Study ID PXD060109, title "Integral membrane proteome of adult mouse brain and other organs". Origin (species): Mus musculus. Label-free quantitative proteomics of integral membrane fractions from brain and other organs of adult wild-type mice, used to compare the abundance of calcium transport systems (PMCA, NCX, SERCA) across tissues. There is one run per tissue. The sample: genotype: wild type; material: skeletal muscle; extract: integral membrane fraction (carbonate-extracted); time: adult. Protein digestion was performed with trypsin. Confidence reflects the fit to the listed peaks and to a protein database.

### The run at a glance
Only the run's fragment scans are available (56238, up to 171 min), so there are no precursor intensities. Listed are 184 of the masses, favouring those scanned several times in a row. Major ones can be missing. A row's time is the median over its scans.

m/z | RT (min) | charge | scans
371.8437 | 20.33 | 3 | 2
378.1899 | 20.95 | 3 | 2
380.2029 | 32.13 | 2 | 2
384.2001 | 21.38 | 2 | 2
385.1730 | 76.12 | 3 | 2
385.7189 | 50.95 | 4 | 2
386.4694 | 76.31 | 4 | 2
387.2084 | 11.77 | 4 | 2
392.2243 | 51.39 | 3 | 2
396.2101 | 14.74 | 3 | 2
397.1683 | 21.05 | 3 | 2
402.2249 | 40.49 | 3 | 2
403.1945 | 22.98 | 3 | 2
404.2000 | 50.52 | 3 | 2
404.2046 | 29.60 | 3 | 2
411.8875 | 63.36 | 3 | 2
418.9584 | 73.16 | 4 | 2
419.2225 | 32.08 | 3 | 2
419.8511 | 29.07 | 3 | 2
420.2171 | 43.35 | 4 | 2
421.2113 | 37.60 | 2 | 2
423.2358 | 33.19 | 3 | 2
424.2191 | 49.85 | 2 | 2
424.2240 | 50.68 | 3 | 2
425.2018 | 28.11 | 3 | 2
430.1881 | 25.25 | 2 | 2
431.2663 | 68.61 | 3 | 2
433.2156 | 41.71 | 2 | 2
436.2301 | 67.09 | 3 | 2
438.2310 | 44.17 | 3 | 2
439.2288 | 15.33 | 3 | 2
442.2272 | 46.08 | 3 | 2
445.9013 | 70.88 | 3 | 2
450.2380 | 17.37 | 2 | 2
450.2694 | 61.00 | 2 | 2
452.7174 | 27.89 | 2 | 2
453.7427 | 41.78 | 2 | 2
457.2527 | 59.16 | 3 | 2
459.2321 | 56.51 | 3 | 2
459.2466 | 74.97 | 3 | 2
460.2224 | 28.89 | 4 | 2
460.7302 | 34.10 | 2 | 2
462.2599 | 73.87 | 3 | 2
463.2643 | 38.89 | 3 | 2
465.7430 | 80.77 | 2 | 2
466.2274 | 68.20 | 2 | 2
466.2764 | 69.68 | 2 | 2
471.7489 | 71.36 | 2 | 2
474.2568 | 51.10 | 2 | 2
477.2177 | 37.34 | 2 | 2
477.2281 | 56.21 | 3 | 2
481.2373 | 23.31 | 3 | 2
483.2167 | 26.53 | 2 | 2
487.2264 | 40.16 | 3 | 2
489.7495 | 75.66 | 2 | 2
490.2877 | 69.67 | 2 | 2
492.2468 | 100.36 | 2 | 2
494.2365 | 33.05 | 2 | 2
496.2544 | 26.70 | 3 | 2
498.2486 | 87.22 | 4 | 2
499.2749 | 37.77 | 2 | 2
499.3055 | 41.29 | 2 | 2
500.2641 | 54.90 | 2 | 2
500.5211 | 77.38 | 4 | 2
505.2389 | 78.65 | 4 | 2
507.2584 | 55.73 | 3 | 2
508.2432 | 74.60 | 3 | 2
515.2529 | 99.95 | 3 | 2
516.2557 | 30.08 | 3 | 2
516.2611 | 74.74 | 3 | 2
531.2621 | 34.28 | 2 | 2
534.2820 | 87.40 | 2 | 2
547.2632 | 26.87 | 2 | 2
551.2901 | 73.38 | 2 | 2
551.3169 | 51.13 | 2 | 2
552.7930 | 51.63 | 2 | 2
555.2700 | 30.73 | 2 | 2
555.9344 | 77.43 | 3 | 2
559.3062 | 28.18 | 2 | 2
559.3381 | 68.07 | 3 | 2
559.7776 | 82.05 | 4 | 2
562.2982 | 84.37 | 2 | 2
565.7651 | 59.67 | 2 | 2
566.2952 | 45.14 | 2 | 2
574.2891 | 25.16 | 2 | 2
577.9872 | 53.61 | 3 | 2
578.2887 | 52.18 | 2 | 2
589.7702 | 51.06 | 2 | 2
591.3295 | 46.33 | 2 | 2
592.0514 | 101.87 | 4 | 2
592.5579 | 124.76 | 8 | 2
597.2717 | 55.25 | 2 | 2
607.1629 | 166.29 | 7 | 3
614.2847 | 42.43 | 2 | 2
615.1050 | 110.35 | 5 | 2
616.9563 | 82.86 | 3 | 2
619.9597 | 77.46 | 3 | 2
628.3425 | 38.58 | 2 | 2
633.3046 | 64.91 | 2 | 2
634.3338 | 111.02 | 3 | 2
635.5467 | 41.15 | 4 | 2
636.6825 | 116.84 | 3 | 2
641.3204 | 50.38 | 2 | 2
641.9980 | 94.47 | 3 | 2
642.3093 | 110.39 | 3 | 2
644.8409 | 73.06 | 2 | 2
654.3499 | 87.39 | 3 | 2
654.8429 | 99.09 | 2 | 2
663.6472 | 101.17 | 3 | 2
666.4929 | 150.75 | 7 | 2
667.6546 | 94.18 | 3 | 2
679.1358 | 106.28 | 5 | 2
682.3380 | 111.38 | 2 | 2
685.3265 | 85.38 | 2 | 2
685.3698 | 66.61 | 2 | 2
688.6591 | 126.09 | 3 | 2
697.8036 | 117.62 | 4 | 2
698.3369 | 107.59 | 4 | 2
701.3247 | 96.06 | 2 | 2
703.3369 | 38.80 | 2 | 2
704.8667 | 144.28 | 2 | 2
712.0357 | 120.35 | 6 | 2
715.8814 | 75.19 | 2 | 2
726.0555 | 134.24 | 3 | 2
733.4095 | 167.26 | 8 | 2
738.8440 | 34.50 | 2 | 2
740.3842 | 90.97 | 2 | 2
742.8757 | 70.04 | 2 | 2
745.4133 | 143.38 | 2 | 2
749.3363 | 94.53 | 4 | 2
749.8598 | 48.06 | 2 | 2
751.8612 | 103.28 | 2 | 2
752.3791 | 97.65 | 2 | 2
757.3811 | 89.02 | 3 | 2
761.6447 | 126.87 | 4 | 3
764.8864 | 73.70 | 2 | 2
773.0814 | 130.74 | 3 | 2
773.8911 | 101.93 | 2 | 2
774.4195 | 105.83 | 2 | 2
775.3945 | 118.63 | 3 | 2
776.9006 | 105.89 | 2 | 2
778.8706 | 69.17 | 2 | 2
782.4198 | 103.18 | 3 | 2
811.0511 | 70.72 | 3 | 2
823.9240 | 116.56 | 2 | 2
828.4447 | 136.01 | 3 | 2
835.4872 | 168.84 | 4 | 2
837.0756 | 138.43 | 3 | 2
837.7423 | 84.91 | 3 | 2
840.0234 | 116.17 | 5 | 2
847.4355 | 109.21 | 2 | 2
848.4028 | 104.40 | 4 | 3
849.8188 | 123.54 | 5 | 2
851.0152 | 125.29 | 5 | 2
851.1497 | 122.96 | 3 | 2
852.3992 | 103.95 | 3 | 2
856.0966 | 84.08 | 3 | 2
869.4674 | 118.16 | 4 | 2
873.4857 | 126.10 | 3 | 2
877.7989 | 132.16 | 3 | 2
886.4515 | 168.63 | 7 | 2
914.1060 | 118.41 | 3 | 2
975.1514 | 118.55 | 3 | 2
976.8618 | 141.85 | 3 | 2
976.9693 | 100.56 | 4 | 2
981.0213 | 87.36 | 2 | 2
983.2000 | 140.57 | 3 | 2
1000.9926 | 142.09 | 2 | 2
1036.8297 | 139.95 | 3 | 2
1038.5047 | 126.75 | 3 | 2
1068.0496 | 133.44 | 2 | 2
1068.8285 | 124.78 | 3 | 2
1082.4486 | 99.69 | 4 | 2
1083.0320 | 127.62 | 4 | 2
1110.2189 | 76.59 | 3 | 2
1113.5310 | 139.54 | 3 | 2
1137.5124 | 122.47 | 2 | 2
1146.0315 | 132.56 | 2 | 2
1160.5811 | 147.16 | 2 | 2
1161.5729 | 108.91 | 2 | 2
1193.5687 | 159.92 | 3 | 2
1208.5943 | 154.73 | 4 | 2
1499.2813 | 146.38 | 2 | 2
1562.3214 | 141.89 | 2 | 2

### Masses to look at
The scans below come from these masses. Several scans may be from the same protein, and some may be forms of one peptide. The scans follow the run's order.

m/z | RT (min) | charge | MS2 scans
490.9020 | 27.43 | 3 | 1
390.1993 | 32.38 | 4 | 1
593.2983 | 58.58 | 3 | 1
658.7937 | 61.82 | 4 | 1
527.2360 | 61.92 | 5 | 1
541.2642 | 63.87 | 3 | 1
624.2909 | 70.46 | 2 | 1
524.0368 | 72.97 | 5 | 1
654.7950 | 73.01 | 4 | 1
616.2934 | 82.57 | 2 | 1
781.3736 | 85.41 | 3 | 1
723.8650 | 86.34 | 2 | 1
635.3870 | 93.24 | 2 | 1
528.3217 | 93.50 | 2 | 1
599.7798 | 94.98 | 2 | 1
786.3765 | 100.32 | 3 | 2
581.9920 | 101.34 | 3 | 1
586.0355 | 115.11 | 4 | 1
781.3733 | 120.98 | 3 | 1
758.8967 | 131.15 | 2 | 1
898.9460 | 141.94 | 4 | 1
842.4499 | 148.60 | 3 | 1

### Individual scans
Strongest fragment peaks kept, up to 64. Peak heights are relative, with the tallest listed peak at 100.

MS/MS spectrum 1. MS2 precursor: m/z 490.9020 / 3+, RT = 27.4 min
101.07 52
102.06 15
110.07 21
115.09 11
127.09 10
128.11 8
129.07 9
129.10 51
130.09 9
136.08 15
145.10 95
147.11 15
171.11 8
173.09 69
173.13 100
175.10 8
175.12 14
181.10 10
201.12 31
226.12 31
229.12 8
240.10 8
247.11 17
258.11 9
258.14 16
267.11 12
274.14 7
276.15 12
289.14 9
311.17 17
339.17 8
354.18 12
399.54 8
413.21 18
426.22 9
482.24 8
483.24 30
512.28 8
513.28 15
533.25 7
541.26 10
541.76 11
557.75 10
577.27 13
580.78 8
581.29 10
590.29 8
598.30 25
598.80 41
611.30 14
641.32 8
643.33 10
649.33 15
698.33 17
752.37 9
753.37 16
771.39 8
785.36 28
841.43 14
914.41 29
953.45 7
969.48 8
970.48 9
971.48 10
Potential peptides:
- TVEAGVESSQGGGHR - high, 99%
Protein: Ryanodine receptor 1 (Ryr1, E9PZQ0)
Peak identities:
mz,ion
175.12,y1 +R
426.22,y4 +GGH
483.24,y5 +G
611.30,y6 +Q
698.33,y7 +S
785.36,y8 +S
914.41,y9 +E
201.12,b2 +TV
173.13,a2
240.10,int. EAG-H2O
258.11,int. EAG
101.07,imm Q
102.06,imm E
110.07,imm H

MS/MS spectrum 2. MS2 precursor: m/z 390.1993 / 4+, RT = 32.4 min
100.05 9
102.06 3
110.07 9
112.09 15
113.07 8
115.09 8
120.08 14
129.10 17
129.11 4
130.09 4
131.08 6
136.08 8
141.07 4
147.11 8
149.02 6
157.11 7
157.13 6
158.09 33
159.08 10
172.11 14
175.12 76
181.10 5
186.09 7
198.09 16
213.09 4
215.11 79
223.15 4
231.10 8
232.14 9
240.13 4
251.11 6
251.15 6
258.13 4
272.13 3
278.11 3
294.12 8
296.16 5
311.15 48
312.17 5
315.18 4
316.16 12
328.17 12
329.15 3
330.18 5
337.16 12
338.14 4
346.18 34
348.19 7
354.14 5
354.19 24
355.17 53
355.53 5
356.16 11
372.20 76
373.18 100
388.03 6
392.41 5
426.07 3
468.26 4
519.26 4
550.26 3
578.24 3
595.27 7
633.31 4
Potential peptides: no reliable match

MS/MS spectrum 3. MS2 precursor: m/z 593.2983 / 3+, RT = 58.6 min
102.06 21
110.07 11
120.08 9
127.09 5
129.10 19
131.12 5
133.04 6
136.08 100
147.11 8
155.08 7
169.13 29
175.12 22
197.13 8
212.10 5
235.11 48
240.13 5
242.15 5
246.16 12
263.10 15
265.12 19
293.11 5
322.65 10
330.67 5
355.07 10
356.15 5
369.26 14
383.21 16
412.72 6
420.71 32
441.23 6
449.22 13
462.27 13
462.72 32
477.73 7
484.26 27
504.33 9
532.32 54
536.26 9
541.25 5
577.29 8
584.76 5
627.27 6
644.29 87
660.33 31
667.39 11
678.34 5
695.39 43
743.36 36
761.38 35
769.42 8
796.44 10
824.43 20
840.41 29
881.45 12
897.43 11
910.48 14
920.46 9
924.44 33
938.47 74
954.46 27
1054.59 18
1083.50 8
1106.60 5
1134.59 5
Potential peptides:
- RLVYYEGGPVC(+57.02)THAR - high, 99%
Protein: Ryanodine receptor 1 (Ryr1, E9PZQ0)
Peak identities:
mz,ion
175.12,y1 +R
246.16,y2 +A
383.21,y3 +H
484.26,y4 +T
644.29,y5 +C(+57.02)
322.65,y5²⁺
743.36,y6 +V
840.41,y7 +P
420.71,y7²⁺
897.43,y8 +G
449.22,y8²⁺
954.46,y9 +G
477.73,y9²⁺
1083.50,y10 +E
369.26,b3 +RLV
532.32,b4 +Y
695.39,b5 +Y
824.43,b6 +E
412.72,b6²⁺
881.45,b7 +G
441.23,b7²⁺
938.47,b8 +G
1134.59,b10 +PV
627.27,y5-NH3
127.09,b2-NH3²⁺
920.46,b8-H2O
504.33,a4
667.39,a5
796.44,a6
910.48,a8
1106.60,a10
155.08,int. GP
169.13,int. PV-CO
197.13,int. PV
212.10,int. GGP
265.12,int. YE-CO
293.11,int. YE
102.06,imm E
110.07,imm H
133.04,imm C(cam)
136.08,imm Y

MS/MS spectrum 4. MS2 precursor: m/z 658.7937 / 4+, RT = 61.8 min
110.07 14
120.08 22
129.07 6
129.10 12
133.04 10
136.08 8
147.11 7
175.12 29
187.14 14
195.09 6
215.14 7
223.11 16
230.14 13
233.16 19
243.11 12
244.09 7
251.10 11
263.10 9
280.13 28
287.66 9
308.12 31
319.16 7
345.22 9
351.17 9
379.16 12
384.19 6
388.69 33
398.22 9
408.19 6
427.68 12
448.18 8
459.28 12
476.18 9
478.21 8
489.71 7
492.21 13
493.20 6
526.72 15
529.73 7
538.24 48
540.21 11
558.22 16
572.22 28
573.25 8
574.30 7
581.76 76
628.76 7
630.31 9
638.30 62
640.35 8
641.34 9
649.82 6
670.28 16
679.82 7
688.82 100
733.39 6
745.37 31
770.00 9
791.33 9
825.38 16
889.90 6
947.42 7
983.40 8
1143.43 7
Potential peptides:
- LFHGHM(+15.99)DEC(+57.02)LTISPSDSDDQRR - high, 99%
Protein: Ryanodine receptor 1 (Ryr1, E9PZQ0)
Peak identities:
mz,ion
175.12,y1 +R
459.28,y3 +QR
230.14,y3²⁺
574.30,y4 +D
287.66,y4²⁺
388.69,y6²⁺ +SD
489.71,y8²⁺ +SD
538.24,y9²⁺ +P
581.76,y10²⁺ +S
638.30,y11²⁺ +I
688.82,y12²⁺ +T
745.37,y13²⁺ +L
825.38,y14²⁺ +C(+57.02)
889.90,y15²⁺ +E
947.42,y16²⁺ +D
791.33,y20³⁺
398.22,b3 +LFH
427.68,b7²⁺
983.40,b8 +E
492.21,b8²⁺
1143.43,b9 +C(+57.02)
572.22,b9²⁺
628.76,b10²⁺ +L
529.73,y9-NH3²⁺
573.25,y10-NH3²⁺
679.82,y12-H2O²⁺
670.28,b11-H2O²⁺
233.16,a2
187.14,int. LT-CO
195.09,int. HG
215.14,int. LT
244.09,int. DQ
110.07,imm H
120.08,imm F
133.04,imm C(cam)

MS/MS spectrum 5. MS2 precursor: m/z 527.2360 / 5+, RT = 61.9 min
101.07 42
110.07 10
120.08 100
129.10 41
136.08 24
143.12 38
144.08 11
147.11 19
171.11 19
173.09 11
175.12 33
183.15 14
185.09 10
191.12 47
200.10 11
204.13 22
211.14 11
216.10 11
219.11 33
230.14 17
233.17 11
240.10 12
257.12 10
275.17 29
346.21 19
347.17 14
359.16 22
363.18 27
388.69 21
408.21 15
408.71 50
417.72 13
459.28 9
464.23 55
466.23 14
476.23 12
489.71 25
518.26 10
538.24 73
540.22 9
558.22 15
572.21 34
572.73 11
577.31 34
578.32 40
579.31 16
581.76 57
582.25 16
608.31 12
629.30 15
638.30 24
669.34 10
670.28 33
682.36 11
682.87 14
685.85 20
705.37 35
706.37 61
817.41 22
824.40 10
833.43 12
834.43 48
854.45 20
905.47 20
The same neutral mass as scan 4, in a different charge state and at about the same time. Shared peaks include scan 4's y1, y3, y3²⁺, y6²⁺, y8²⁺, y9²⁺, y10²⁺ and y11²⁺.
Potential peptides:
- LFHGHM(+15.99)DEC(+57.02)LTISPSDSDDQRR - fairly high, 90%
Protein: Ryanodine receptor 1 (Ryr1, E9PZQ0)
Peak identities:
mz,ion
175.12,y1 +R
459.28,y3 +QR
230.14,y3²⁺
388.69,y6²⁺ +SDD
489.71,y8²⁺ +SD
538.24,y9²⁺ +P
359.16,y9³⁺
581.76,y10²⁺ +S
638.30,y11²⁺ +I
670.28,b11-H2O²⁺
233.17,a2
101.07,imm Q
110.07,imm H
120.08,imm F
Probable second peptide in the scan: FAQQITGMR, 2+, precursor 526.27. Ions: b2 219.11, b3 347.17, y3 363.18, y4 464.23, y5 577.31, y6 705.37, y7 833.43

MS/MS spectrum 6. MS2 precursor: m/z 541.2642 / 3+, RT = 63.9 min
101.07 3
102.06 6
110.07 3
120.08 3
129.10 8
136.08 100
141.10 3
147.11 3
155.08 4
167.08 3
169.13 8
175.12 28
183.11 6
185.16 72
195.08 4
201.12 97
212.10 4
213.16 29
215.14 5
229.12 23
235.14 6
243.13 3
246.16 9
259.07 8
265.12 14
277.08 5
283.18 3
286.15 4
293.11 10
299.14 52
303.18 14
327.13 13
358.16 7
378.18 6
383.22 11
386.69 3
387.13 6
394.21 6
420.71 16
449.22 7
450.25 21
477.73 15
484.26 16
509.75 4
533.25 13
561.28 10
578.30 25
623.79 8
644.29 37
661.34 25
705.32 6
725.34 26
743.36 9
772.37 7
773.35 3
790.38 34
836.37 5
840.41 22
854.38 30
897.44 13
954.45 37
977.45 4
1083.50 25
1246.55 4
Against scan 3, the neutral mass is about 156.10 Da lighter. Shared peaks include scan 3's y6, y7, y7²⁺, y8, y8²⁺, y9, y9²⁺ and y10. Shifted by that mass: scan 3's b3 to 213.16 (b2 here).
Potential peptides:
- LVYYEGGPVC(+57.02)THAR - high, 99%
Protein: Ryanodine receptor 1 (Ryr1, E9PZQ0)
Peak identities:
mz,ion
175.12,y1 +R
246.16,y2 +A
383.22,y3 +H
484.26,y4 +T
644.29,y5 +C(+57.02)
743.36,y6 +V
840.41,y7 +P
420.71,y7²⁺
897.44,y8 +G
449.22,y8²⁺
954.45,y9 +G
477.73,y9²⁺
1083.50,y10 +E
1246.55,y11 +Y
623.79,y11²⁺
705.32,y12²⁺ +Y
213.16,b2 +LV
533.25,y10-H2O²⁺
185.16,a2
155.08,int. GP
212.10,int. GGP
265.12,int. YE-CO
293.11,int. YE
299.14,int. YY-CO
327.13,int. YY
102.06,imm E
110.07,imm H
136.08,imm Y
Probable second peptide in the scan: DLEM(+15.99)QFQR, 2+, precursor 541.75. Ions: b2 229.12, y2 303.18, b3 358.16, y3 450.25, y4 578.30, y5 725.34, y6 854.38

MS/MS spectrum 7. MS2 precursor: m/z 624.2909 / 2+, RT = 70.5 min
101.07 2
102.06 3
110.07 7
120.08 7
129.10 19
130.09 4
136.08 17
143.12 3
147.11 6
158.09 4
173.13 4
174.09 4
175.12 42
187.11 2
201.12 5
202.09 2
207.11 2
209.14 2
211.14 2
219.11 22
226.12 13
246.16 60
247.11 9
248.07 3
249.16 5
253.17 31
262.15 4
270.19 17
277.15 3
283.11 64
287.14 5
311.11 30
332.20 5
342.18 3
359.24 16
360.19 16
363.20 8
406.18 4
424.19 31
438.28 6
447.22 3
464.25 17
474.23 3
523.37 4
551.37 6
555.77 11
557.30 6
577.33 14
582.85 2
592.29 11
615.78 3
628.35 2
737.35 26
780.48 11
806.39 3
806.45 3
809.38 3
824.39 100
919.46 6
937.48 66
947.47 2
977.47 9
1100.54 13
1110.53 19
Potential peptides:
- M(+15.99)YLSC(+57.02)LTTSR - high, 99%
Protein: Ryanodine receptor 1 (Ryr1, E9PZQ0)
Peak identities:
mz,ion
175.12,y1 +R
262.15,y2 +S
363.20,y3 +T
464.25,y4 +T
577.33,y5 +L
824.39,y7 +SC(+57.02)
937.48,y8 +L
1100.54,y9 +Y
311.11,b2 +M(+15.99)Y
424.19,b3 +L
158.09,y1-NH3
447.22,y4-NH3
919.46,y8-H2O
247.11,b2-CH4SO
360.19,b3-CH4SO
406.18,b3-H2O
283.11,a2
592.29,prec-CH4SO²⁺
615.78,prec-NH3²⁺
173.13,int. LS-CO
201.12,int. LS
248.07,int. SC(+57.02)
249.16,int. YL-CO
277.15,int. YL
474.23,int. LSC(+57.02)L
136.08,imm Y

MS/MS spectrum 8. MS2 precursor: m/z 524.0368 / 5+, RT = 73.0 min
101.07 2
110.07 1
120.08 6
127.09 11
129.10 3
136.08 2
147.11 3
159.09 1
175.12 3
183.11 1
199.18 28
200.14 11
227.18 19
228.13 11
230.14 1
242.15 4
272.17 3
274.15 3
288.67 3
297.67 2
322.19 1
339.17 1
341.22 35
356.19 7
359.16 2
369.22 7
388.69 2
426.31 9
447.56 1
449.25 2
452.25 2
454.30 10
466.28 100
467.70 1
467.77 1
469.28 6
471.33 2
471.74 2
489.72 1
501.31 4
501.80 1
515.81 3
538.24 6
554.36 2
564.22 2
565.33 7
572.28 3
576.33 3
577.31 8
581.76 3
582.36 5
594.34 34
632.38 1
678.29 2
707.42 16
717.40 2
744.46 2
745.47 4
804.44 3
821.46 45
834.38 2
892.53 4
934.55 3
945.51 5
Relative to scan 5, this peptide measures about 16.00 Da lighter. Shared peaks include that scan's y1, y3²⁺, y6²⁺, y8²⁺, y9²⁺, y9³⁺ and y10²⁺.
Potential peptides:
- LFHGHMDEC(+57.02)LTISPSDSDDQRR - fairly high, 90%
Protein: Ryanodine receptor 1 (Ryr1, E9PZQ0)
Peak identities:
mz,ion
175.12,y1 +R
230.14,y3²⁺ +QR
388.69,y6²⁺ +SDD
489.72,y8²⁺ +SD
538.24,y9²⁺ +P
359.16,y9³⁺
581.76,y10²⁺ +S
564.22,b9²⁺
101.07,imm Q
110.07,imm H
120.08,imm F
Probable second peptide in the scan: LLNIQPPPR, 2+, precursor 524.32. Ions: b2 227.18, y2 272.17, b3 341.22, y3 369.22, b4 454.30, y4 466.28, b5 582.36, y5 594.34, y6 707.42, y7 821.46, y8 934.55

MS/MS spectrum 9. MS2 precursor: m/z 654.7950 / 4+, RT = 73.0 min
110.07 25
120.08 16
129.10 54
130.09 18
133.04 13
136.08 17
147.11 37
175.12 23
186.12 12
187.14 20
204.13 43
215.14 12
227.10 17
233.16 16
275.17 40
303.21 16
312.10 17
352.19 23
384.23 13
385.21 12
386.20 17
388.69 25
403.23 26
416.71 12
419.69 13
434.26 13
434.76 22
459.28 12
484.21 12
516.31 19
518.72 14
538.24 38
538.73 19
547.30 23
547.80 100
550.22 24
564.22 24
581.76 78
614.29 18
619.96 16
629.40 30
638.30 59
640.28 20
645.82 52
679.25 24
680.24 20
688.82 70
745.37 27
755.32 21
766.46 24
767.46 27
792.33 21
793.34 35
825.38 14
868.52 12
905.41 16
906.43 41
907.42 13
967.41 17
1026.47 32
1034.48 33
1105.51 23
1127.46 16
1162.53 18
The same neutral mass as scan 8, at another charge and at about the same time. The peaks in common include scan 8's b9²⁺, y1, y6²⁺, y9²⁺ and y10²⁺.
Potential peptides:
- LFHGHMDEC(+57.02)LTISPSDSDDQRR - fairly high, 90%
Protein: Ryanodine receptor 1 (Ryr1, E9PZQ0)
Peak identities:
mz,ion
175.12,y1 +R
459.28,y3 +QR
388.69,y6²⁺ +SDD
538.24,y9²⁺ +PSD
581.76,y10²⁺ +S
638.30,y11²⁺ +I
688.82,y12²⁺ +T
745.37,y13²⁺ +L
825.38,y14²⁺ +C(+57.02)
419.69,b7²⁺
967.41,b8 +E
484.21,b8²⁺
564.22,b9²⁺ +C(+57.02)
233.16,a2
110.07,imm H
120.08,imm F
133.04,imm C(cam)

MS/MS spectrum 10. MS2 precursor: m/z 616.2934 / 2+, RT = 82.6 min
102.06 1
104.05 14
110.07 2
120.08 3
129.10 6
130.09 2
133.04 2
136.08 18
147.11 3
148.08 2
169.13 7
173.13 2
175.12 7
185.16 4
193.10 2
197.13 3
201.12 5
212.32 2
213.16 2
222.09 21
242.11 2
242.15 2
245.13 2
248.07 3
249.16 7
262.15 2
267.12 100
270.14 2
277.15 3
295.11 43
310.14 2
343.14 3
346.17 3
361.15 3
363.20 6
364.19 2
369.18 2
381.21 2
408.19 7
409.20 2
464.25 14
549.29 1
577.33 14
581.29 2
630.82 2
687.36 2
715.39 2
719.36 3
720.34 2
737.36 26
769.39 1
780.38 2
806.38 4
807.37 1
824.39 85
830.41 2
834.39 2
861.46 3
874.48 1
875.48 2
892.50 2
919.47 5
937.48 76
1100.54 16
Relative to scan 7, this peptide measures about 15.99 Da lighter. The peaks in common include scan 7's y1, y2, y3, y4, y5, y7, y8 and y9. Moved by the same mass: scan 7's b2 to 295.11, b3 to 408.19.
Potential peptides:
- MYLSC(+57.02)LTTSR - high, 99%
Protein: Ryanodine receptor 1 (Ryr1, E9PZQ0)
Peak identities:
mz,ion
175.12,y1 +R
262.15,y2 +S
363.20,y3 +T
464.25,y4 +T
577.33,y5 +L
737.36,y6 +C(+57.02)
369.18,y6²⁺
824.39,y7 +S
937.48,y8 +L
1100.54,y9 +Y
295.11,b2 +MY
408.19,b3 +L
245.13,y2-NH3
346.17,y3-NH3
806.38,y7-H2O
807.37,y7-NH3
919.47,y8-H2O
267.12,a2
173.13,int. LS-CO
201.12,int. LS
248.07,int. SC(+57.02)
249.16,int. YL-CO
277.15,int. YL
343.14,int. LSC(+57.02)-H2O
361.15,int. LSC(+57.02)
364.19,int. YLS
104.05,imm M
133.04,imm C(cam)
136.08,imm Y

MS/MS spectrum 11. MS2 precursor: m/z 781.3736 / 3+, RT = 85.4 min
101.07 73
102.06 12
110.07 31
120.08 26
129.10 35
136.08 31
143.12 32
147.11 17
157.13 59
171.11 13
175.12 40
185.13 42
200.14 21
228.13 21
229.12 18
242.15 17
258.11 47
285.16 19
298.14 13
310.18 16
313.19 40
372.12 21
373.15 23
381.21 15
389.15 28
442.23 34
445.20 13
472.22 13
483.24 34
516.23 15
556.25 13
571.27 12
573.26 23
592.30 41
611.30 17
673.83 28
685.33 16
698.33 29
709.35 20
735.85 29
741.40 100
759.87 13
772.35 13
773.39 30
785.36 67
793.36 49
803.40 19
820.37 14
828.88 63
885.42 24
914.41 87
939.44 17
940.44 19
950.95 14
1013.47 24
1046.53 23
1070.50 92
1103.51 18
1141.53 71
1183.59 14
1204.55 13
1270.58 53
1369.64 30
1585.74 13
Compared with scan 1, this peptide measures about 871.41 Da heavier. Shared peaks include scan 1's y1, y5, y6, y7, y8 and y9.
Potential peptides:
- ALQEMLAN(+0.98)TVEAGVESSQGGGHR - high, 99%
Protein: Ryanodine receptor 1 (Ryr1, E9PZQ0)
Peak identities:
mz,ion
175.12,y1 +R
483.24,y5
611.30,y6 +Q
698.33,y7 +S
785.36,y8 +S
914.41,y9 +E
1013.47,y10 +V
1070.50,y11 +G
1141.53,y12 +A
571.27,y12²⁺
1270.58,y13 +E
1369.64,y14 +V
685.33,y14²⁺
735.85,y15²⁺ +T
1585.74,y16 +N(+0.98)
793.36,y16²⁺
828.88,y17²⁺ +A
885.42,y18²⁺ +L
950.95,y19²⁺ +M
185.13,b2 +AL
313.19,b3 +Q
442.23,b4 +E
573.26,b5 +M
820.37,y17-NH3²⁺
556.25,b5-NH3
157.13,a2
228.13,int. AGV
229.12,int. VE
242.15,int. LQ
258.11,int. QE
389.15,int. QEM
101.07,imm Q
102.06,imm E
110.07,imm H

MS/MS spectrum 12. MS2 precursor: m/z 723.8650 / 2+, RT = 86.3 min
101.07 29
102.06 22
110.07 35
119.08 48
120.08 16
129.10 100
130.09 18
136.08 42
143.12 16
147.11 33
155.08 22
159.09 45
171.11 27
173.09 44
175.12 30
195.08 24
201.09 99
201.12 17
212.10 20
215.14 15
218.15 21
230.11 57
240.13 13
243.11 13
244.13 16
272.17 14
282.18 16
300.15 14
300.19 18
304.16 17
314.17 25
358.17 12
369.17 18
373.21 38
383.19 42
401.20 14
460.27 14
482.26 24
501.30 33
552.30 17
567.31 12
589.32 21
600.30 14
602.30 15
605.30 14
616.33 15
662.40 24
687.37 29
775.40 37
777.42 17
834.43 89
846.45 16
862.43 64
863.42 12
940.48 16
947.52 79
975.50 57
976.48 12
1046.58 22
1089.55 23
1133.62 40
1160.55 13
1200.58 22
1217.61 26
Potential peptides:
- TQQNLSWEEIAK - high, 99%
Protein: 2-methoxy-6-polyprenyl-1,4-benzoquinol methylase, mitochondrial (Coq5, Q9CXI0)
Peak identities:
mz,ion
147.11,y1 +K
218.15,y2 +A
460.27,y4 +EI
589.32,y5 +E
775.40,y6 +W
862.43,y7 +S
975.50,y8 +L
1089.55,y9 +N
1217.61,y10 +Q
230.11,b2 +TQ
358.17,b3 +Q
129.10,y1-H2O
130.09,y1-NH3
201.12,y2-NH3
1200.58,y10-NH3
600.30,y10-H2O²⁺
212.10,b2-H2O
101.07,imm Q
102.06,imm E
159.09,imm W
Probable second peptide in the scan: AELSVIFADKPEK, 2+, precursor 723.90. Ions: b2 201.09, b3 314.17, y3 373.21, b4 401.20, y4 501.30, y6 687.37, y7 834.43, y8 947.52, y9 1046.58, y10 1133.62

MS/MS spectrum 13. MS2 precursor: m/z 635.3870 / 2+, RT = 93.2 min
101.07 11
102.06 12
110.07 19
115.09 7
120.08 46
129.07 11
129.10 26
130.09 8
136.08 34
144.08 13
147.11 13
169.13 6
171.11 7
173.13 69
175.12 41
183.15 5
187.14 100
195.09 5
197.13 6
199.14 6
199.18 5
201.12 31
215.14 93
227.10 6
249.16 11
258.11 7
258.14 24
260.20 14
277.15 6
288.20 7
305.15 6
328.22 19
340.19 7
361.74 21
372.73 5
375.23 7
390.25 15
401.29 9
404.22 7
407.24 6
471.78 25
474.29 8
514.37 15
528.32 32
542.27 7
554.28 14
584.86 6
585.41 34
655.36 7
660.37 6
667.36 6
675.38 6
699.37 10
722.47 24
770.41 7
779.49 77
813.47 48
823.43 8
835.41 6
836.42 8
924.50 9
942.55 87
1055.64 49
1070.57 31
Potential peptides:
- TLLYGHAILLR - high, 99%
Protein: Ryanodine receptor 1 (Ryr1, E9PZQ0) (or a close relative)
Peak identities:
mz,ion
175.12,y1 +R
288.20,y2 +L
401.29,y3 +L
514.37,y4 +I
585.41,y5 +A
722.47,y6 +H
361.74,y6²⁺
779.49,y7 +G
390.25,y7²⁺
942.55,y8 +Y
471.78,y8²⁺
1055.64,y9 +L
528.32,y9²⁺
584.86,y10²⁺ +L
215.14,b2 +TL
328.22,b3 +L
197.13,b2-H2O
667.36,b6-H2O
187.14,a2
195.09,int. GH
249.16,int. LY-CO
277.15,int. LY
110.07,imm H
136.08,imm Y
Probable second peptide in the scan: SLGAEPLEVDLK, 2+, precursor 635.85. Ions: y1 147.11, b2 201.12, b3 258.14, y2 260.20, y3 375.23, y4 474.29, y7 813.47, y10 1070.57

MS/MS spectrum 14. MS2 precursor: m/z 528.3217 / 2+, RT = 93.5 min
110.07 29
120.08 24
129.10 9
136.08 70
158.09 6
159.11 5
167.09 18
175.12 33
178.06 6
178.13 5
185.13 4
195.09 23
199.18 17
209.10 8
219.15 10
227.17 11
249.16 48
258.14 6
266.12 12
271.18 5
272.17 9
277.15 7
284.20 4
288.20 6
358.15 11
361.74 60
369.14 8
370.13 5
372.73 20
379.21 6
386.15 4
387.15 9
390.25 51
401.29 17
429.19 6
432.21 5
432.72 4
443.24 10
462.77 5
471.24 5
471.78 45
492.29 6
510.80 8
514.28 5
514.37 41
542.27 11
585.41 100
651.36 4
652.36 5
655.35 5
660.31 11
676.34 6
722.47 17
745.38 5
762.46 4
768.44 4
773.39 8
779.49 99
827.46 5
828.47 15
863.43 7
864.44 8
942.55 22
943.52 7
Relative to scan 13, the neutral mass is about 214.13 Da lighter. Shared peaks include scan 13's y4, y5, y6, y6²⁺, y7, y7²⁺, y8 and y8²⁺.
Potential peptides:
- LYGHAILLR - high, 99%
Protein: Ryanodine receptor 1 (Ryr1, E9PZQ0) (or a close relative)
Peak identities:
mz,ion
175.12,y1 +R
288.20,y2 +L
401.29,y3 +L
514.37,y4 +I
585.41,y5 +A
722.47,y6 +H
361.74,y6²⁺
779.49,y7 +G
390.25,y7²⁺
942.55,y8 +Y
471.78,y8²⁺
277.15,b2 +LY
471.24,b4 +GH
542.27,b5 +A
655.35,b6 +I
768.44,b7 +L
158.09,y1-NH3
271.18,y2-NH3
762.46,y7-NH3
249.16,a2
443.24,a4
167.09,int. GH-CO
185.13,int. AI
195.09,int. GH
199.18,int. IL-CO
209.10,int. HA
227.17,int. IL
266.12,int. GHA
358.15,int. YGH
379.21,int. GHAI
429.19,int. YGHA
110.07,imm H
136.08,imm Y

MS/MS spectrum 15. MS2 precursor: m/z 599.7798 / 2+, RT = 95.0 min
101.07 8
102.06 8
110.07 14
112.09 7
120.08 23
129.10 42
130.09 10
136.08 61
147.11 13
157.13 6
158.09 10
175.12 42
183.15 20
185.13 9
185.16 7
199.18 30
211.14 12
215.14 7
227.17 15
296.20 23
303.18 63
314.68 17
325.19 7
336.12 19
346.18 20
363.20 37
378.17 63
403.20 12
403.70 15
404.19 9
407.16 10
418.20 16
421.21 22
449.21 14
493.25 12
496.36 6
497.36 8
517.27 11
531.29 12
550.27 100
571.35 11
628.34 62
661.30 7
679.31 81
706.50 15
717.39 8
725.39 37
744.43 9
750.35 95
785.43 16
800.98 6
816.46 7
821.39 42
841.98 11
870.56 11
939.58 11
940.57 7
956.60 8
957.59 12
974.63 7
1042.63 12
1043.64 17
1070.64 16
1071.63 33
Potential peptides:
- LC(+47.98)LAAEGFGNR - fairly high, 85%
- something unlisted - very low, 15%
Protein: Ryanodine receptor 1 (Ryr1, E9PZQ0) (or a close relative)
Peak identities:
mz,ion
175.12,y1 +R
346.18,y3 +GN
493.25,y4 +F
550.27,y5 +G
679.31,y6 +E
750.35,y7 +A
821.39,y8 +A
378.17,b3 +LC(+47.98)L
449.21,b4 +A
158.09,y1-NH3
661.30,y6-H2O
421.21,a4
336.12,int. C(+47.98)LA
407.16,int. C(+47.98)LAA
102.06,imm E
112.09,imm R-NH3
120.08,imm F

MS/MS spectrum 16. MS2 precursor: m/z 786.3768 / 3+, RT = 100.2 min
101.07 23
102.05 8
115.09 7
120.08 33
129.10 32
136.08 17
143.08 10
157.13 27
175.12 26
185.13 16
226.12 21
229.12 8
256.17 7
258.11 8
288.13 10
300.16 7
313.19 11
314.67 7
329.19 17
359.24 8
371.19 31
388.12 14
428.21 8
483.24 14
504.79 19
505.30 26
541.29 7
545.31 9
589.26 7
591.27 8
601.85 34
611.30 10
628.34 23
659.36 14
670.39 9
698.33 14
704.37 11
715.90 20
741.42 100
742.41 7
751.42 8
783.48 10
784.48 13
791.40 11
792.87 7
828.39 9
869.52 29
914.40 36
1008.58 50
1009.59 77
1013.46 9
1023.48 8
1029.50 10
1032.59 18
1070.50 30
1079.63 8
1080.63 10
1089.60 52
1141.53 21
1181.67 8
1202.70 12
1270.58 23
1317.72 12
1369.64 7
Compared with scan 11, this peptide measures about 15.01 Da heavier. The peaks in common include that scan's y6, y7, y9, y10, y11, y12, y13 and y14.
Potential peptides:
- ALQEM(+15.99)LANTVEAGVESSQGGGHR - high, 99%
Protein: Ryanodine receptor 1 (Ryr1, E9PZQ0)
Peak identities:
mz,ion
175.12,y1 +R
483.24,y5
611.30,y6 +Q
698.33,y7 +S
914.40,y9 +ES
1013.46,y10 +V
1070.50,y11 +G
1141.53,y12 +A
1270.58,y13 +E
1369.64,y14 +V
792.87,y16²⁺ +NT
828.39,y17²⁺ +A
185.13,b2 +AL
313.19,b3 +Q
589.26,b5 +EM(+15.99)
157.13,a2
258.11,int. EAG
300.16,int. VEA
371.19,int. LQE
101.07,imm Q
102.05,imm E

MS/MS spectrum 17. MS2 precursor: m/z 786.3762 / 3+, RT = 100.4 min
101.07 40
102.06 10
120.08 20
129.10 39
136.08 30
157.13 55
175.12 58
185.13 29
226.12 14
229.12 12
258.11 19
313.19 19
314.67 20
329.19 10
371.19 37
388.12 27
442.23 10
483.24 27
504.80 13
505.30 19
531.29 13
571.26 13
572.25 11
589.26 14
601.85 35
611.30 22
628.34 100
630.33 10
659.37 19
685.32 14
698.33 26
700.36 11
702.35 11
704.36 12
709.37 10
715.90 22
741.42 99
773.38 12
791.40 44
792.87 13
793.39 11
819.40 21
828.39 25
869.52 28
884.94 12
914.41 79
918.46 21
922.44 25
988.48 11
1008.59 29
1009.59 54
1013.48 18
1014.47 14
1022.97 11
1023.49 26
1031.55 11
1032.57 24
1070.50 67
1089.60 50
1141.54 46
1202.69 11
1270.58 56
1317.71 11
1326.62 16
Same precursor as scan 16 and at about the same time. Shared peaks include that scan's y7, y9, y10, y11, y12, y13, y16²⁺ and y17²⁺.
Potential peptides:
- ALQEM(+15.99)LANTVEAGVESSQGGGHR - high, 99%
Protein: Ryanodine receptor 1 (Ryr1, E9PZQ0)
Peak identities:
mz,ion
175.12,y1 +R
483.24,y5
611.30,y6 +Q
698.33,y7 +S
914.41,y9 +ES
1013.48,y10 +V
1070.50,y11 +G
1141.54,y12 +A
571.26,y12²⁺
1270.58,y13 +E
685.32,y14²⁺ +V
792.87,y16²⁺ +NT
828.39,y17²⁺ +A
884.94,y18²⁺ +L
1022.97,y20²⁺ +EM(+15.99)
185.13,b2 +AL
313.19,b3 +Q
442.23,b4 +E
589.26,b5 +M(+15.99)
702.35,b6 +L
773.38,b7 +A
988.48,b9 +NT
819.40,y17-H2O²⁺
1014.47,y20-NH3²⁺
1326.62,b13-H2O
157.13,a2
229.12,int. VE
258.11,int. QE
371.19,int. LQE
101.07,imm Q
102.06,imm E
Probable second peptide in the scan: KDLYANNVLSGGTTMYPGIADR, 3+, precursor 786.06. Ions: y5 531.29, y6 628.34, y7 791.40, b8 918.46, y8 922.44, y9 1023.49, b9 1031.55

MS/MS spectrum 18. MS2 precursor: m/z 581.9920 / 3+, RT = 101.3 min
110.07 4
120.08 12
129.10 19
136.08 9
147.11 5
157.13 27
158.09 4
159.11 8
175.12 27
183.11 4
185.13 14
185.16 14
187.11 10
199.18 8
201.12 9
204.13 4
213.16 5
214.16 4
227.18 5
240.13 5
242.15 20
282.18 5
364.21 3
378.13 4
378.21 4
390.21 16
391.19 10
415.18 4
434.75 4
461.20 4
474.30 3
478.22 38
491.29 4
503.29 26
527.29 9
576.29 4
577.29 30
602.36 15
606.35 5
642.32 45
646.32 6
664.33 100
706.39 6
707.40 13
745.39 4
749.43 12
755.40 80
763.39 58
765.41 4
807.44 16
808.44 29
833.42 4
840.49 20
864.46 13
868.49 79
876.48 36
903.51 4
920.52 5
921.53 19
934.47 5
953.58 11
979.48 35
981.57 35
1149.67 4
Potential peptides:
- VRVGDDLILVSVSSER - high, 99%
Protein: Ryanodine receptor 1 (Ryr1, E9PZQ0) (or a close relative)
Peak identities:
mz,ion
175.12,y1 +R
391.19,y3 +SE
478.22,y4 +S
577.29,y5 +V
664.33,y6 +S
763.39,y7 +V
876.48,y8 +L
527.29,b5
642.32,b6 +D
755.40,b7 +L
378.21,b7²⁺
868.49,b8 +I
434.75,b8²⁺
981.57,b9 +L
491.29,b9²⁺
158.09,y1-NH3
461.20,y4-NH3
646.32,y6-H2O
745.39,y7-H2O
120.08,b2-NH3²⁺
1149.67,b11-H2O
840.49,a8
953.58,a9
159.11,int. VS-CO
185.16,int. LV-CO
187.11,int. VS
199.18,int. LI-CO
213.16,int. LV
227.18,int. LI
Probable second peptide in the scan: ALDDFVLGSAR, 2+, precursor 582.31. Ions: b2 185.13, y4 390.21, b4 415.18, y5 503.29, y6 602.36, y7 749.43, y8 864.46, y9 979.48

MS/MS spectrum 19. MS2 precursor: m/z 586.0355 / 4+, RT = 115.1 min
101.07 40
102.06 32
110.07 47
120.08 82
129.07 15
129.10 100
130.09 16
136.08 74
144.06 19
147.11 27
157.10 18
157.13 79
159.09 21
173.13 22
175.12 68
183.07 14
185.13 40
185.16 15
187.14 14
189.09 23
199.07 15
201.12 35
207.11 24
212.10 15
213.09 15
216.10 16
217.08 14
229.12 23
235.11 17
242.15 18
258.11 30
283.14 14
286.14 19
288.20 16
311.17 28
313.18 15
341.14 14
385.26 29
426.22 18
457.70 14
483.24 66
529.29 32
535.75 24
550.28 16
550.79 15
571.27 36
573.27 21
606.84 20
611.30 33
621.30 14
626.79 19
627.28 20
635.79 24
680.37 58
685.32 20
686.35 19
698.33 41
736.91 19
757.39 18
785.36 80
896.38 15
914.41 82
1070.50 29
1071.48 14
Against scan 11, the neutral mass is about 0.99 Da lighter. The peaks in common include scan 11's y5, y6, y7, y8, y9, y11, y12²⁺ and y14²⁺.
Potential peptides:
- ALQEMLANTVEAGVESSQGGGHR - high, 99%
Protein: Ryanodine receptor 1 (Ryr1, E9PZQ0)
Peak identities:
mz,ion
175.12,y1 +R
426.22,y4 +GGH
483.24,y5 +G
611.30,y6 +Q
698.33,y7 +S
785.36,y8 +S
914.41,y9 +E
457.70,y9²⁺
1070.50,y11 +GV
535.75,y11²⁺
571.27,y12²⁺ +A
635.79,y13²⁺ +E
685.32,y14²⁺ +V
185.13,b2 +AL
313.18,b3 +Q
573.27,b5 +EM
686.35,b6 +L
757.39,b7 +A
626.79,y13-H2O²⁺
627.28,y13-NH3²⁺
157.13,a2
129.07,int. AG
129.10,int. GV-CO
157.10,int. GV
173.13,int. TV-CO
189.09,int. ES-CO
199.07,int. ES-H2O
201.12,int. TV
216.10,int. NT
217.08,int. ES
229.12,int. VE
242.15,int. LQ
258.11,int. QE
286.14,int. GVE
101.07,imm Q
102.06,imm E
110.07,imm H

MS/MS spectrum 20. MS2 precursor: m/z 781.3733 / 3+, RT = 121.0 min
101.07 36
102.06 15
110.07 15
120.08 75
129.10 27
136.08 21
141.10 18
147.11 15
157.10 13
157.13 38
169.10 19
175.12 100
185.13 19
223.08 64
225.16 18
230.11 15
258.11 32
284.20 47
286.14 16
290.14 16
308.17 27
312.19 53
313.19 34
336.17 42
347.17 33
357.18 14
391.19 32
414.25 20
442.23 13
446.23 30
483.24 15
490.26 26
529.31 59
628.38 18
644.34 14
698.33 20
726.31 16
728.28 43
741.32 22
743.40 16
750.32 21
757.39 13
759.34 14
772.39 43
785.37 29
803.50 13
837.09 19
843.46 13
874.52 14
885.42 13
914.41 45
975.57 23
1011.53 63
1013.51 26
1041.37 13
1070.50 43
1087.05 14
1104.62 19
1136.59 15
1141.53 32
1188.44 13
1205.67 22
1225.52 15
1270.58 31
The same precursor as scan 11, but 36 min later. Recurring here: that scan's y1, y5, y8, y9, y11, y12, y13 and y18²⁺.
Potential peptides:
- ALQEMLAN(+0.98)TVEAGVESSQGGGHR - fairly high, 90%
Protein: Ryanodine receptor 1 (Ryr1, E9PZQ0)
Peak identities:
mz,ion
175.12,y1 +R
483.24,y5
785.37,y8 +SSQ
914.41,y9 +E
1070.50,y11 +GV
1141.53,y12 +A
1270.58,y13 +E
885.42,y18²⁺
185.13,b2 +AL
442.23,b4 +QE
757.39,b7 +MLA
157.13,a2
258.11,int. EAG
286.14,int. GVE
357.18,int. VEAG
101.07,imm Q
102.06,imm E
110.07,imm H

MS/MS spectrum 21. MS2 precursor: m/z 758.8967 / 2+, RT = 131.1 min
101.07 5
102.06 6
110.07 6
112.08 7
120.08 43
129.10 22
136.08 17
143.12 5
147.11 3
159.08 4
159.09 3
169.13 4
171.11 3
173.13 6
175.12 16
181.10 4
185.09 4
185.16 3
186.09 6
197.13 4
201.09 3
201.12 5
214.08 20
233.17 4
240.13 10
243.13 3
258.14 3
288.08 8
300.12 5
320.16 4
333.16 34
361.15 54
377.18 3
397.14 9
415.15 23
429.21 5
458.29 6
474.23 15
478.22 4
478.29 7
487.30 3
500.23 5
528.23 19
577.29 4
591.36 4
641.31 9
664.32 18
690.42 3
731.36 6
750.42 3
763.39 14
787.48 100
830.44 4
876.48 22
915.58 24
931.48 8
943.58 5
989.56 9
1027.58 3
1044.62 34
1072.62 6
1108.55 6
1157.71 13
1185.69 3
Against scan 18, this peptide measures about 227.18 Da lighter. The peaks in common include scan 18's y1, y4, y5, y6, y7 and y8. Moved by the same mass: scan 18's b5 to 300.12 (b3 here), b6 to 415.15 (b4 here), b7 to 528.23 (b5 here), b8 to 641.31 (b6 here).
Potential peptides:
- (+27.99)-VGDDLILVSVSSER - fairly high, 85%
- something unlisted - very low, 15%
Protein: Ryanodine receptor 1 (Ryr1, E9PZQ0) (or a close relative)
Peak identities:
mz,ion
175.12,y1 +R
478.22,y4 +SSE
577.29,y5 +V
664.32,y6 +S
763.39,y7 +V
876.48,y8 +L
989.56,y9 +I
185.09,b2 +(+27.99)-VG
300.12,b3 +D
415.15,b4 +D
528.23,b5 +L
641.31,b6 +I
397.14,b4-H2O
288.08,int. GDD
102.06,imm E

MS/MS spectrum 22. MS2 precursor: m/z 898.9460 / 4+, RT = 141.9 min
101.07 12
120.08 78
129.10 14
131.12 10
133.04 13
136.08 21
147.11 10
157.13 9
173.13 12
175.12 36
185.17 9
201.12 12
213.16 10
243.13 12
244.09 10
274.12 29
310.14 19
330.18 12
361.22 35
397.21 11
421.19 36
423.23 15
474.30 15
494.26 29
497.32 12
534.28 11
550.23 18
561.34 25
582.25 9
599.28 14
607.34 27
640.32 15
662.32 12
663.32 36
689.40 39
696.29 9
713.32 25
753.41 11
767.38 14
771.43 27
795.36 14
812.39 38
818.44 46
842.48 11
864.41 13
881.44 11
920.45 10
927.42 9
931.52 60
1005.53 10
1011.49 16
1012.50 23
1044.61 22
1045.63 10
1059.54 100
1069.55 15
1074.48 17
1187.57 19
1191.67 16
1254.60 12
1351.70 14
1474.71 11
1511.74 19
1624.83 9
Potential peptides:
- LC(+57.02)FLEPTSNAQNVPPDLAIC(+57.02)C(+57.02)FILEQSLSVR isolated at M+1 - high, 98%
Protein: Ryanodine receptor 1 (Ryr1, E9PZQ0)
Peak identities:
mz,ion
175.12,y1 +R
361.22,y3 +SV
474.30,y4 +L
561.34,y5 +S
689.40,y6 +Q
818.44,y7 +E
931.52,y8 +L
1044.61,y9 +I
1191.67,y10 +F
1351.70,y11 +C(+57.02)
1511.74,y12 +C(+57.02)
1624.83,y13 +I
1059.54,y18²⁺
274.12,b2 +LC(+57.02)
421.19,b3 +F
534.28,b4 +L
663.32,b5 +E
1474.71,b13
173.13,int. SL-CO
201.12,int. SL
243.13,int. LE
310.14,int. PPD
397.21,int. PDLA
423.23,int. PPDL
494.26,int. PPDLA
550.23,int. C(+57.02)FLE
599.28,int. PTSNAQ
607.34,int. PPDLAI
101.07,imm Q
120.08,imm F
133.04,imm C(cam)

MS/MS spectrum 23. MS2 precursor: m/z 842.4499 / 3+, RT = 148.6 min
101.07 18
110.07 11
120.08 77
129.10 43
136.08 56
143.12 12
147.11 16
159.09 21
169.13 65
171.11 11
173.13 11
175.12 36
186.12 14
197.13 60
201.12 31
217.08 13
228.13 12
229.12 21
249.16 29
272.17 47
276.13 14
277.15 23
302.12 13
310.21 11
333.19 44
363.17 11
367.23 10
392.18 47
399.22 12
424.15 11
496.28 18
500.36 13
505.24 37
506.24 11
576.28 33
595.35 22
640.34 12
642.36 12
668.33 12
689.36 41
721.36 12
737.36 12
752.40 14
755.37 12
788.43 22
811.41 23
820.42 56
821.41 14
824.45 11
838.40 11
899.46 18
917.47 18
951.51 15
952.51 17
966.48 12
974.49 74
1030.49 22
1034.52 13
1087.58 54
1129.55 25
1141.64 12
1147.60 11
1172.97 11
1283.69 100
Potential peptides:
- LYDLYSFQVIPVIGEVIAGDWK - high, 99%
Protein: 2-methoxy-6-polyprenyl-1,4-benzoquinol methylase, mitochondrial (Coq5, Q9CXI0)
Peak identities:
mz,ion
147.11,y1 +K
333.19,y2 +W
505.24,y4 +GD
576.28,y5 +A
689.36,y6 +I
788.43,y7 +V
917.47,y8 +E
974.49,y9 +G
1087.58,y10 +I
1283.69,y12 +PV
642.36,y12²⁺
277.15,b2 +LY
392.18,b3 +D
668.33,b5 +LY
755.37,b6 +S
1030.49,b8 +FQ
1129.55,b9 +V
129.10,y1-H2O
899.46,y8-H2O
737.36,b6-H2O
249.16,a2
640.34,a5
143.12,int. IG-CO
169.13,int. PV-CO
171.11,int. IG
197.13,int. PV
201.12,int. DL-CO
228.13,int. QV
229.12,int. DL
276.13,int. FQ
310.21,int. VIP
363.17,int. SFQ
367.23,int. PVIG
399.22,int. VIGE
496.28,int. PVIGE
595.35,int. PVIGEV
101.07,imm Q
120.08,imm F
136.08,imm Y
159.09,imm W

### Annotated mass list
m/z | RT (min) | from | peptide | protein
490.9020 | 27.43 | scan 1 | TVEAGVESSQGGGHR | Ryr1
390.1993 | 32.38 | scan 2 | unknown | -
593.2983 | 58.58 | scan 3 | RLVYYEGGPVC(+57.02)THAR | Ryr1
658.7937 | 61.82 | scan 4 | LFHGHM(+15.99)DEC(+57.02)LTISPSDSDDQRR | Ryr1
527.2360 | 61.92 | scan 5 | LFHGHM(+15.99)DEC(+57.02)LTISPSDSDDQRR | Ryr1
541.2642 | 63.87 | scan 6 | LVYYEGGPVC(+57.02)THAR | Ryr1
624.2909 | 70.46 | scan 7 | M(+15.99)YLSC(+57.02)LTTSR | Ryr1
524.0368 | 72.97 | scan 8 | LFHGHMDEC(+57.02)LTISPSDSDDQRR | Ryr1
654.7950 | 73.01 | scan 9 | LFHGHMDEC(+57.02)LTISPSDSDDQRR | Ryr1
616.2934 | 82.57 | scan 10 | MYLSC(+57.02)LTTSR | Ryr1
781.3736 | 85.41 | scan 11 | ALQEMLAN(+0.98)TVEAGVESSQGGGHR | Ryr1
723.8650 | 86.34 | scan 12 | TQQNLSWEEIAK | Coq5
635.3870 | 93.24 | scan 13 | TLLYGHAILLR | Ryr1 (or a close relative)
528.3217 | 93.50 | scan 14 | LYGHAILLR | Ryr1 (or a close relative)
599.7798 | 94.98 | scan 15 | LC(+47.98)LAAEGFGNR | Ryr1 (or a close relative)
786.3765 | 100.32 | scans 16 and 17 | ALQEM(+15.99)LANTVEAGVESSQGGGHR | Ryr1
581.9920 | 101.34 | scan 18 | VRVGDDLILVSVSSER | Ryr1 (or a close relative)
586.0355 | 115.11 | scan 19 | ALQEMLANTVEAGVESSQGGGHR | Ryr1
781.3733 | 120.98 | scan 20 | ALQEMLAN(+0.98)TVEAGVESSQGGGHR | Ryr1
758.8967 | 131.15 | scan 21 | (+27.99)-VGDDLILVSVSSER | Ryr1 (or a close relative)
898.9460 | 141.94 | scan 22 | LC(+57.02)FLEPTSNAQNVPPDLAIC(+57.02)C(+57.02)FILEQSLSVR isolated at M+1 | Ryr1
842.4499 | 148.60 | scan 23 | LYDLYSFQVIPVIGEVIAGDWK | Coq5

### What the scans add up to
- Scans 1, 3, 4, 5, 6, 7, 8, 9, 10, 11, 13, 14, 15, 16, 17, 18, 19, 20, 21 and 22: 12 peptides of Ryanodine receptor 1 (Ryr1, E9PZQ0). These scans cover residues 36-111, 117-126, 164-179 and 223-258 of its 5035 residues. 5 of the peptides could also come from a close relative.
- Scans 12 and 23: 2 peptides of 2-methoxy-6-polyprenyl-1,4-benzoquinol methylase, mitochondrial (Coq5, Q9CXI0). These scans cover residues 142-153 and 258-279 of its 327 residues.